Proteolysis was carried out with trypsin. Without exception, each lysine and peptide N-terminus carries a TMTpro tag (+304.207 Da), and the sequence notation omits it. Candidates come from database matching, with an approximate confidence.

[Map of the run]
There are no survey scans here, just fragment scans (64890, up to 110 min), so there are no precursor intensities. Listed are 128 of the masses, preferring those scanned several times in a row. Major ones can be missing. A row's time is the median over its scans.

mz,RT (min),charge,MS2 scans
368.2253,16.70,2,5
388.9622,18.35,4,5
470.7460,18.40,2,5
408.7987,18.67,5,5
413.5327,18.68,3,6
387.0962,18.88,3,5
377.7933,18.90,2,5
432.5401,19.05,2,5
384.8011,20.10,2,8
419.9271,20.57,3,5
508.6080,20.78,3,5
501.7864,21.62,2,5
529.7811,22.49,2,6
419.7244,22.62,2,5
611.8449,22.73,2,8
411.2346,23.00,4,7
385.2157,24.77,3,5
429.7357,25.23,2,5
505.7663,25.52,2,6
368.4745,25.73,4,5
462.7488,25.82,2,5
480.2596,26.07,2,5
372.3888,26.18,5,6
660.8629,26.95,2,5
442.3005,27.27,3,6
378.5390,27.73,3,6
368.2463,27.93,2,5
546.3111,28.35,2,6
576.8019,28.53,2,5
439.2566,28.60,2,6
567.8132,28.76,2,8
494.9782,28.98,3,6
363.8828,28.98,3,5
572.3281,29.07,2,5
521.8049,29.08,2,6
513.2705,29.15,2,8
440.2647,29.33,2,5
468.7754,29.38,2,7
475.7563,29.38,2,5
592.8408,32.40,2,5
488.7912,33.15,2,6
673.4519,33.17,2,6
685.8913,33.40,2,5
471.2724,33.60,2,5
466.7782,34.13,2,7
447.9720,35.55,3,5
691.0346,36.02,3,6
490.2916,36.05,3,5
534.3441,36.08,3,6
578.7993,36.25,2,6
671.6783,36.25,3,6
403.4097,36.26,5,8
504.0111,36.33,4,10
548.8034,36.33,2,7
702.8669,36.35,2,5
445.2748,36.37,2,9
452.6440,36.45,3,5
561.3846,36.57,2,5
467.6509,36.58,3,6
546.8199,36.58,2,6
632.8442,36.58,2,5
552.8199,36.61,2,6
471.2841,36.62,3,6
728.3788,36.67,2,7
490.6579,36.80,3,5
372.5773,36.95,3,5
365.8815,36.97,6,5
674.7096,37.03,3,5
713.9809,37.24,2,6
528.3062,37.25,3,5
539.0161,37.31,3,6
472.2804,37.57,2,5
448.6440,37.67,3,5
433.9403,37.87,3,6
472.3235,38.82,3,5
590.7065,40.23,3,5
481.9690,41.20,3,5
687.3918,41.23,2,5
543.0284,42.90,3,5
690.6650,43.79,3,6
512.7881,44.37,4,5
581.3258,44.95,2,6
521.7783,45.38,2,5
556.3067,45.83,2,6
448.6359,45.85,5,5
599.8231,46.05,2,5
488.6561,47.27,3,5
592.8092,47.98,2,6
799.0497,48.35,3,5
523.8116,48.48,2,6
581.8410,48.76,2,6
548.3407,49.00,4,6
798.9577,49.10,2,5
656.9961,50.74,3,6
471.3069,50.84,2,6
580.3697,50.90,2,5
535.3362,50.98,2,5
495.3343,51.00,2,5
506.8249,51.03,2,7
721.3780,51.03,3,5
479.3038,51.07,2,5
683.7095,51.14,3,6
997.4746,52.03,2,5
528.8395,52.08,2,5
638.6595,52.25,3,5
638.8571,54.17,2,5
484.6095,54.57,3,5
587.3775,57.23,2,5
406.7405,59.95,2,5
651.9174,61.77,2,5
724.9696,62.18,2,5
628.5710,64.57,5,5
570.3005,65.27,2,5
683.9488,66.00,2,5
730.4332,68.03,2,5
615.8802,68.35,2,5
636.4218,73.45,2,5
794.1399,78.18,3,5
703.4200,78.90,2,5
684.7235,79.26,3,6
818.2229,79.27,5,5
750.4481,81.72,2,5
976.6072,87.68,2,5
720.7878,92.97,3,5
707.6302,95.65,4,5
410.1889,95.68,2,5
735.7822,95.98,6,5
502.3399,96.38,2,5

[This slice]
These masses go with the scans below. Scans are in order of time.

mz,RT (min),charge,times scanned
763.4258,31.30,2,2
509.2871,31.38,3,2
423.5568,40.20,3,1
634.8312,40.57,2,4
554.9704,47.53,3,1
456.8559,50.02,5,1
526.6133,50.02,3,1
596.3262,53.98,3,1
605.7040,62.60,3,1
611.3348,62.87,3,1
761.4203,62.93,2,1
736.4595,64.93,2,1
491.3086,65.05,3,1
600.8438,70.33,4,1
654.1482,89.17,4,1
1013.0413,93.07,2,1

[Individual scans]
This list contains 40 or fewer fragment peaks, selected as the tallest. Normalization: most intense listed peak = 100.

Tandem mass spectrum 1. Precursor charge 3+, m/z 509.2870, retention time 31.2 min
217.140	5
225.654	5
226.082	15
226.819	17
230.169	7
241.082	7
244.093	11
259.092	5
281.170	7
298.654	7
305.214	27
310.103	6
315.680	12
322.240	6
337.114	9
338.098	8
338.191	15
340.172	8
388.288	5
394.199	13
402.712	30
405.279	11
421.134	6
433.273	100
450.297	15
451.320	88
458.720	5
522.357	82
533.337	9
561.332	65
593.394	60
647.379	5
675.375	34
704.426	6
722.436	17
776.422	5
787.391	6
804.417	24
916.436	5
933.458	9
Assignments:
| m/z | ion |
|---|---|
| 226.082 | internal NE-18 |
| 241.082 | internal EE-18 |
| 244.093 | internal NE |
| 259.092 | internal EE |
| 305.214 | cleaved tag |
| 405.279 | a1 |
| 433.273 | b1 |
| 451.320 | y1 |
| 522.357 | y2 |
| 533.337 | a2 |
| 561.332 | b2 |
| 593.394 | y3 |
| 647.379 | a3 |
| 675.375 | b3 |
| 704.426 | y4-18 |
| 722.436 | y4 |
| 776.422 | a4 |
| 787.391 | b4-17 |
| 804.417 | b4 |
| 916.436 | b5-17 |
| 933.458 | b5 |
Candidates, best first:
#1 QQNEEAAK 99%

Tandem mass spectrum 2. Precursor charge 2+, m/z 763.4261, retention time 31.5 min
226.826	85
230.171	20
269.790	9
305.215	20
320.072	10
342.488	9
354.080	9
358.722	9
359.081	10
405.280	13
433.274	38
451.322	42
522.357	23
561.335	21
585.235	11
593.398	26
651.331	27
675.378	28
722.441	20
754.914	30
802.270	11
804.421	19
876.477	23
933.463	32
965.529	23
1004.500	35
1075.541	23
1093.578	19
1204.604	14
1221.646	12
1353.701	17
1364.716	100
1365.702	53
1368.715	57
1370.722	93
The same neutral mass as scan 1, in a different charge state and at about the same time. Recurring here: scan 1's b2, b3, b4, b5, y1, y2, y3 and y4.
Assignments:
| m/z | ion |
|---|---|
| 305.215 | cleaved tag |
| 405.280 | a1 |
| 433.274 | b1 |
| 451.322 | y1 |
| 522.357 | y2 |
| 561.335 | b2 |
| 593.398 | y3 |
| 675.378 | b3 |
| 722.441 | y4 |
| 754.914 | p-17^2+ |
| 804.421 | b4 |
| 933.463 | b5 |
| 965.529 | y6 |
| 1004.500 | b6 |
| 1075.541 | b7 |
| 1093.578 | y7 |
Candidates, best first:
#1 QQNEEAAK 99%

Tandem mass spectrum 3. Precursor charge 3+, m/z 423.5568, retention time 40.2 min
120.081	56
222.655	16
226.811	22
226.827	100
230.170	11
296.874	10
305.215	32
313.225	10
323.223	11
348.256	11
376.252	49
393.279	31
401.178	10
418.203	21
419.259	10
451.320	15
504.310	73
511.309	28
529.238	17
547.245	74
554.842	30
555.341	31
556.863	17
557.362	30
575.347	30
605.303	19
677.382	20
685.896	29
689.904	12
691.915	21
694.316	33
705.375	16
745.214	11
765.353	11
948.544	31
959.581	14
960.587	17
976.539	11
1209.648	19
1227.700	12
Assignments:
| m/z | ion |
|---|---|
| 120.081 | imm F |
| 305.215 | cleaved tag |
| 348.256 | a1 |
| 376.252 | b1 |
| 401.178 | y3-17 |
| 418.203 | y3 |
| 504.310 | b2 |
| 529.238 | y4-18 |
| 547.245 | y4 |
| 575.347 | b3 |
| 694.316 | y5 |
| 765.353 | y6 |
Candidates, best first:
#1 AQAFEQDR 99%

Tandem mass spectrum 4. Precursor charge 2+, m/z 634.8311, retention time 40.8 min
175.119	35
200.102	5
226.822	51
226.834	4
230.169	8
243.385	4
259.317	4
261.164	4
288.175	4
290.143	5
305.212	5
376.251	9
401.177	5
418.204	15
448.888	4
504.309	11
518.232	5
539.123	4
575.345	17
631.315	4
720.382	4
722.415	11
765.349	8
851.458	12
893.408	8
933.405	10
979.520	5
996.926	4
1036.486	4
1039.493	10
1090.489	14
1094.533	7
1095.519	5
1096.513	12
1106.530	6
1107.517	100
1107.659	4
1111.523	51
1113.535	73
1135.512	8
Same neutral mass as scan 3, at another charge. Recurring here: scan 3's b1, b2, b3, y3 and y6.
Assignments:
| m/z | ion |
|---|---|
| 175.119 | y1 |
| 290.143 | y2 |
| 305.212 | cleaved tag |
| 376.251 | b1 |
| 401.177 | y3-17 |
| 418.204 | y3 |
| 504.309 | b2 |
| 575.345 | b3 |
| 722.415 | b4 |
| 765.349 | y6 |
| 851.458 | b5 |
| 893.408 | y7 |
| 979.520 | b6 |
| 1094.533 | b7 |
Candidates, best first:
#1 AQAFEQDR 99%

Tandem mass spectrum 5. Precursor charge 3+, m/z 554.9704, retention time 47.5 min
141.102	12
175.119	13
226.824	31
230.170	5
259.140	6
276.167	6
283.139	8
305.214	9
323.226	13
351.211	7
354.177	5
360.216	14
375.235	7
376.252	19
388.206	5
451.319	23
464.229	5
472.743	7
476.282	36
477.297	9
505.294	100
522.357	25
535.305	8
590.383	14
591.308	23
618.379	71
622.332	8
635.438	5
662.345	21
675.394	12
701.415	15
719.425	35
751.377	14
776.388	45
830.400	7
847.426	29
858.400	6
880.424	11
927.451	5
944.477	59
Assignments:
| m/z | ion |
|---|---|
| 175.119 | y1 |
| 259.140 | y2-17 |
| 276.167 | y2 |
| 283.139 | internal PAN |
| 305.214 | cleaved tag |
| 354.177 | internal PANA |
| 375.235 | y3 |
| 376.252 | b1 |
| 464.229 | y9-17^2+ |
| 472.743 | y9^2+ |
| 476.282 | y4 |
| 477.297 | a2 |
| 505.294 | b2 |
| 590.383 | a3 |
| 591.308 | y5 |
| 618.379 | b3 |
| 662.345 | y6 |
| 701.415 | b4-18 |
| 719.425 | b4 |
| 776.388 | y7 |
| 830.400 | y8-17 |
| 847.426 | y8 |
| 927.451 | y9-17 |
| 944.477 | y9 |
Candidates, best first:
#1 AEITPANADTVTR 99%
Apparently also in the isolation window: TESEEM(ox)LAK, 3+, precursor 554.63. Ions: y1 451.319, y2 522.357, b2 535.305, b3 622.332, y3 635.438, b4 751.377, b5 880.424

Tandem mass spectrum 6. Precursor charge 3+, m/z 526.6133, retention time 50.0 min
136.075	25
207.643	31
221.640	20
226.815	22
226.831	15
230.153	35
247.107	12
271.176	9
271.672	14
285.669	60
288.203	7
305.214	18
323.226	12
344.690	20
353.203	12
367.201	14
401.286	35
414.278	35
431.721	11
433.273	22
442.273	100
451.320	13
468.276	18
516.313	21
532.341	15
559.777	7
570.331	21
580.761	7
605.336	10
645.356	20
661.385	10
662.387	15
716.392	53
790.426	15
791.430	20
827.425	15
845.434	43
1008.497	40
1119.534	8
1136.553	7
Assignments:
| m/z | ion |
|---|---|
| 136.075 | imm Y |
| 221.640 | b1^2+ |
| 271.176 | y2-17 |
| 285.669 | b2^2+ |
| 288.203 | y2 |
| 305.214 | cleaved tag |
| 367.201 | b3^2+ |
| 401.286 | y3 |
| 414.278 | a1 |
| 431.721 | b4^2+ |
| 442.273 | b1 |
| 516.313 | y4 |
| 559.777 | y9-18^2+ |
| 570.331 | b2 |
| 580.761 | b7-17^2+ |
| 645.356 | y5 |
| 716.392 | y6 |
| 827.425 | y7-18 |
| 845.434 | y7 |
| 1008.497 | y8 |
| 1119.534 | y9-17 |
| 1136.553 | y9 |
Candidates, best first:
#1 HQYEAEDILR 99%

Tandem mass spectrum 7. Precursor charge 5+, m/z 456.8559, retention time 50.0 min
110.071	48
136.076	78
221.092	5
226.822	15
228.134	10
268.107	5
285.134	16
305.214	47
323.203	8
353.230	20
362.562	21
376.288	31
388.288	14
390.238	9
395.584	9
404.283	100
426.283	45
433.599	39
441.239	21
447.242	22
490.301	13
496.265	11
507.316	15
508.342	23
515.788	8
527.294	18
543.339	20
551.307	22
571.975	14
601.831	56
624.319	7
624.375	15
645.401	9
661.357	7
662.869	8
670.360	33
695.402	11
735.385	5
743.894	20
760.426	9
Assignments:
| m/z | ion |
|---|---|
| 110.071 | imm H |
| 136.076 | imm Y |
| 221.092 | internal YG |
| 228.134 | internal GAV |
| 285.134 | internal FH |
| 305.214 | cleaved tag |
| 376.288 | a1 |
| 390.238 | y4^2+ |
| 404.283 | b1 |
| 447.242 | y9^3+ |
| 496.265 | y10^3+ |
| 515.788 | y6^2+ |
| 551.307 | y7^2+ |
| 571.975 | y13^3+ |
| 601.831 | y8^2+ |
| 661.357 | y9-18^2+ |
| 670.360 | y9^2+ |
| 695.402 | b4 |
| 735.385 | y10-17^2+ |
| 743.894 | y10^2+ |
Candidates, best first:
#1 VYGAVFHTANHKGDR 99%

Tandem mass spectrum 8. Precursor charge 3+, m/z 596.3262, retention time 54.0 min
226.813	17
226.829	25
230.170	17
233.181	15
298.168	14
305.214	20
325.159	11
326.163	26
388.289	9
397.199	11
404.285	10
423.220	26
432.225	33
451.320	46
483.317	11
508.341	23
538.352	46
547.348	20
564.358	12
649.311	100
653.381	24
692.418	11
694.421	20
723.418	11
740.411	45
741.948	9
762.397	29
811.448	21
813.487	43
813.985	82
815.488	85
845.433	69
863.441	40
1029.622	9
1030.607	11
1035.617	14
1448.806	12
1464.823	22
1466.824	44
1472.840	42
Assignments:
| m/z | ion |
|---|---|
| 305.214 | cleaved tag |
| 451.320 | y1 |
| 538.352 | y2 |
| 649.311 | b3 |
| 653.381 | y3 |
| 740.411 | y4 |
| 762.397 | b4 |
| 811.448 | y5 |
| 845.433 | b5-18 |
| 863.441 | b5 |
Candidates, best first:
#1 DNDITLASDSK 99%

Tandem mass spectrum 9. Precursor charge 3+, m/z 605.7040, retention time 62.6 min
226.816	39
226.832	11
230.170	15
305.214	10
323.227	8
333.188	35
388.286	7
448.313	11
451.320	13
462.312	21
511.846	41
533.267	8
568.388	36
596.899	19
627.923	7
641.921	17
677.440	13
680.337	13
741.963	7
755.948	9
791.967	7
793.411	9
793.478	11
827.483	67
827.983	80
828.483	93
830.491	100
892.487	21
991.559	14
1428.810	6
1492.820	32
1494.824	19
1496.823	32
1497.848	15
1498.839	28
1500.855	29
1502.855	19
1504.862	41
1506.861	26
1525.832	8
Assignments:
| m/z | ion |
|---|---|
| 305.214 | cleaved tag |
| 333.188 | y3 |
| 462.312 | b3^2+ |
| 511.846 | b4^2+ |
| 533.267 | y5 |
| 568.388 | b5^2+ |
| 641.921 | b6^2+ |
| 677.440 | b7^2+ |
| 680.337 | y6 |
| 741.963 | b8^2+ |
| 892.487 | y8 |
| 991.559 | y9 |
Candidates, best first:
#1 SKVVIFAEGTR 99%

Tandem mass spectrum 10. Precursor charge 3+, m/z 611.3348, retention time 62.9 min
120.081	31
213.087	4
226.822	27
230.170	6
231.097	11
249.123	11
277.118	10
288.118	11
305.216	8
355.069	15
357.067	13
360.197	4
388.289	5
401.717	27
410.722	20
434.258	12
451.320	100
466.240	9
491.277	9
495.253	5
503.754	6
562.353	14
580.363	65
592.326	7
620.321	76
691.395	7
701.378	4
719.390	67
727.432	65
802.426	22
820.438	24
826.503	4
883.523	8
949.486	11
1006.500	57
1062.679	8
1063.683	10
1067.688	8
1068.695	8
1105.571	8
Assignments:
| m/z | ion |
|---|---|
| 120.081 | imm F |
| 213.087 | internal TE-18 |
| 231.097 | internal TE |
| 249.123 | internal FE-28 |
| 277.118 | internal FE |
| 288.118 | internal TEG |
| 305.216 | cleaved tag |
| 434.258 | b1 |
| 451.320 | y1 |
| 491.277 | b2 |
| 562.353 | y2-18 |
| 580.363 | y2 |
| 592.326 | a3 |
| 620.321 | b3 |
| 691.395 | a4 |
| 701.378 | b4-18 |
| 719.390 | b4 |
| 727.432 | y3 |
| 802.426 | b5-18 |
| 820.438 | b5 |
| 826.503 | y4 |
| 883.523 | y5 |
| 949.486 | b6 |
| 1006.500 | b7 |
| 1105.571 | b8 |
Candidates, best first:
#1 EGEVTEGVFEK 99%

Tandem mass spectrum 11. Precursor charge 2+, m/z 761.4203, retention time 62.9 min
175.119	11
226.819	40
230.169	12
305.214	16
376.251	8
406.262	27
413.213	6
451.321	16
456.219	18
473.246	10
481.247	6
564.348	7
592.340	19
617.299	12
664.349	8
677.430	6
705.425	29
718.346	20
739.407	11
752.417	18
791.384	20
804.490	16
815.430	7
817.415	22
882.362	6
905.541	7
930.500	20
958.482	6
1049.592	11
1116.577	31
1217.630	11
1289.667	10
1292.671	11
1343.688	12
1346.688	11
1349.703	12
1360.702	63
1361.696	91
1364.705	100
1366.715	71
Assignments:
| m/z | ion |
|---|---|
| 175.119 | y1 |
| 305.214 | cleaved tag |
| 406.262 | b1 |
| 456.219 | y5-17 |
| 473.246 | y5 |
| 564.348 | a2 |
| 592.340 | b2 |
| 617.299 | y7 |
| 677.430 | a3 |
| 705.425 | b3 |
| 718.346 | y8 |
| 752.417 | p-18^2+ |
| 804.490 | b4 |
| 817.415 | y9 |
| 905.541 | b5 |
| 930.500 | y10 |
| 1049.592 | b7 |
| 1116.577 | y11 |
Candidates, best first:
#1 TWLVTGSPGGSR 99%

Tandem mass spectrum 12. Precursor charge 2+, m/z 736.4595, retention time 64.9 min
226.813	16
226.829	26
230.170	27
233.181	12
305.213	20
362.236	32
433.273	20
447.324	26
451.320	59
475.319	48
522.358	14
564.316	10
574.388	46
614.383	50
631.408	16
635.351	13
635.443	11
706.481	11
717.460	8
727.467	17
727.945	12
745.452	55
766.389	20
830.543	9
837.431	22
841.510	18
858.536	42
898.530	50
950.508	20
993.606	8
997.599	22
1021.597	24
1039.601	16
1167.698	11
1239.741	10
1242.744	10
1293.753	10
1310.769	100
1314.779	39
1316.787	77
Assignments:
| m/z | ion |
|---|---|
| 305.213 | cleaved tag |
| 362.236 | b1 |
| 447.324 | a2 |
| 451.320 | y1 |
| 475.319 | b2 |
| 574.388 | b3 |
| 614.383 | y2 |
| 631.408 | b4 |
| 717.460 | a5 |
| 727.467 | y3 |
| 727.945 | p-17^2+ |
| 745.452 | b5 |
| 830.543 | a6 |
| 841.510 | y4 |
| 858.536 | b6 |
| 898.530 | y5 |
| 993.606 | a7 |
| 997.599 | y6 |
| 1021.597 | b7 |
Candidates, best first:
#1 GIVGNIYK 99%

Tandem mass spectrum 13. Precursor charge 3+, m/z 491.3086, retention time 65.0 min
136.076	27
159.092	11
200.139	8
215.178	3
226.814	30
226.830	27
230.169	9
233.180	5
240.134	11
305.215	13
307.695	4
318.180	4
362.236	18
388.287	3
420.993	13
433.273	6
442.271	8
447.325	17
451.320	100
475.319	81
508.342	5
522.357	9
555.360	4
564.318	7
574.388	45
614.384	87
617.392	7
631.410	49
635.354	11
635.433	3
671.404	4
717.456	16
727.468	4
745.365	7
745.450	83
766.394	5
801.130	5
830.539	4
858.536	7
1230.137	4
Same neutral mass as scan 12, in a different charge state and at about the same time. Recurring here: scan 12's b2, b3, b4, b5, b6, y1, y2 and y3.
Assignments:
| m/z | ion |
|---|---|
| 136.076 | imm Y |
| 305.215 | cleaved tag |
| 307.695 | y2^2+ |
| 362.236 | b1 |
| 447.325 | a2 |
| 451.320 | y1 |
| 475.319 | b2 |
| 574.388 | b3 |
| 614.384 | y2 |
| 631.410 | b4 |
| 717.456 | a5 |
| 727.468 | y3 |
| 745.450 | b5 |
| 830.539 | a6 |
| 858.536 | b6 |
Candidates, best first:
#1 GIVGNIYK 99%

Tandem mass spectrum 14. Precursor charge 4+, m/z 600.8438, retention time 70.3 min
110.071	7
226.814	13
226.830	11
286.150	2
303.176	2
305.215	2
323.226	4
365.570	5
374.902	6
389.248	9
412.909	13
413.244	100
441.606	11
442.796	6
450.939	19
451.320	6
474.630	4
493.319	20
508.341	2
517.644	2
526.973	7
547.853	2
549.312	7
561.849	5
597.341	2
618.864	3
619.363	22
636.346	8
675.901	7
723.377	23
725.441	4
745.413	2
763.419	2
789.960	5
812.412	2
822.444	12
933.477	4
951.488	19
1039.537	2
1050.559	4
Assignments:
| m/z | ion |
|---|---|
| 110.071 | imm H |
| 286.150 | y2-17 |
| 303.176 | y2 |
| 305.215 | cleaved tag |
| 374.902 | b4^3+ |
| 413.244 | b5^3+ |
| 442.796 | b2^2+ |
| 450.939 | b6^3+ |
| 493.319 | b3^2+ |
| 526.973 | b8^3+ |
| 549.312 | y4 |
| 561.849 | b4^2+ |
| 619.363 | b5^2+ |
| 636.346 | y5 |
| 675.901 | b6^2+ |
| 723.377 | y6 |
| 725.441 | b7^2+ |
| 789.960 | b8^2+ |
| 822.444 | y7 |
| 933.477 | y8-18 |
| 951.488 | y8 |
| 1050.559 | y9 |
Candidates, best first:
#1 FKTHDLVEVSSFVQR 99%

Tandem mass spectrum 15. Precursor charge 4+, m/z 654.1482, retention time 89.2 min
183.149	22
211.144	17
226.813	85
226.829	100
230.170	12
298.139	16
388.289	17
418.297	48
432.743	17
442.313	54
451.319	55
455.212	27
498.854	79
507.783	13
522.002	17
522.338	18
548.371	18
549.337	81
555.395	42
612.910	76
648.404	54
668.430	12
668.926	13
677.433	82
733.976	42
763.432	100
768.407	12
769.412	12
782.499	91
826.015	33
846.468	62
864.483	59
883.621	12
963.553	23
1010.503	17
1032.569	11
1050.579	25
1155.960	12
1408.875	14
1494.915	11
Assignments:
| m/z | ion |
|---|---|
| 183.149 | internal PL-28 |
| 211.144 | internal PL |
| 418.297 | b1 |
| 442.313 | y2^2+ |
| 451.319 | y1 |
| 455.212 | internal PLED |
| 498.854 | y3^2+ |
| 522.002 | y8^3+ |
| 522.338 | y8^3+ isotope |
| 549.337 | b2 |
| 555.395 | y4^2+ |
| 612.910 | y5^2+ |
| 648.404 | b3 |
| 668.430 | y6-18^2+ |
| 668.926 | y6-18^2+ isotope |
| 677.433 | y6^2+ |
| 733.976 | y7^2+ |
| 763.432 | b4 |
| 782.499 | y8^2+ |
| 826.015 | y9^2+ |
| 846.468 | b5-18 |
| 864.483 | b5 |
| 883.621 | y2 |
| 963.553 | b6 |
| 1032.569 | b7-18 |
| 1050.579 | b7 |
Candidates, best first:
#1 IMVDTVSPLEDILKK 50%
#2 IMVDTVSPLEDLLKK 50%

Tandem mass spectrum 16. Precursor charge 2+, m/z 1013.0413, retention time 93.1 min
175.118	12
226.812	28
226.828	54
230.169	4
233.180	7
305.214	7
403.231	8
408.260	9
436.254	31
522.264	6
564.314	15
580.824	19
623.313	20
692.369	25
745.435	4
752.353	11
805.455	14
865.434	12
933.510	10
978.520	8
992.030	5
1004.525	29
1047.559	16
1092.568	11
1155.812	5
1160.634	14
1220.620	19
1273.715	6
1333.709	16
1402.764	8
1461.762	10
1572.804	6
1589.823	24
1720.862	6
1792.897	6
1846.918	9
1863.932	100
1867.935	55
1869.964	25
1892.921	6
Assignments:
| m/z | ion |
|---|---|
| 175.118 | y1 |
| 305.214 | cleaved tag |
| 408.260 | a1 |
| 436.254 | b1 |
| 522.264 | y4 |
| 564.314 | b2 |
| 623.313 | y5 |
| 692.369 | b3 |
| 752.353 | y6 |
| 805.455 | b4 |
| 865.434 | y7 |
| 933.510 | b5 |
| 978.520 | y8 |
| 1004.525 | p-17^2+ |
| 1047.559 | b6 |
| 1092.568 | y9 |
| 1160.634 | b7 |
| 1220.620 | y10 |
| 1273.715 | b8 |
| 1333.709 | y11 |
| 1402.764 | b9 |
| 1461.762 | y12 |
| 1572.804 | y13-17 |
| 1589.823 | y13 |
Candidates, best first:
#1 MQQLQNIIETAFER 99%

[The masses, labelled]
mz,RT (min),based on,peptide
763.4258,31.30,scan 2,QQNEEAAK
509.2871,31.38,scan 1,QQNEEAAK
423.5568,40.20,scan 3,AQAFEQDR
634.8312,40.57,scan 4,AQAFEQDR
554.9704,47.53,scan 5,AEITPANADTVTR
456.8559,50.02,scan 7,VYGAVFHTANHKGDR
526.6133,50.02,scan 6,HQYEAEDILR
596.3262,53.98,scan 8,DNDITLASDSK
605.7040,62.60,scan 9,SKVVIFAEGTR
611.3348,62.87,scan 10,EGEVTEGVFEK
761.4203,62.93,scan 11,TWLVTGSPGGSR
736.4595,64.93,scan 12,GIVGNIYK
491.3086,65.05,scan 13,GIVGNIYK
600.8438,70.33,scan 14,FKTHDLVEVSSFVQR
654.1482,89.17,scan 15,IMVDTVSPLEDILKK (I or L uncertain)
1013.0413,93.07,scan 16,MQQLQNIIETAFER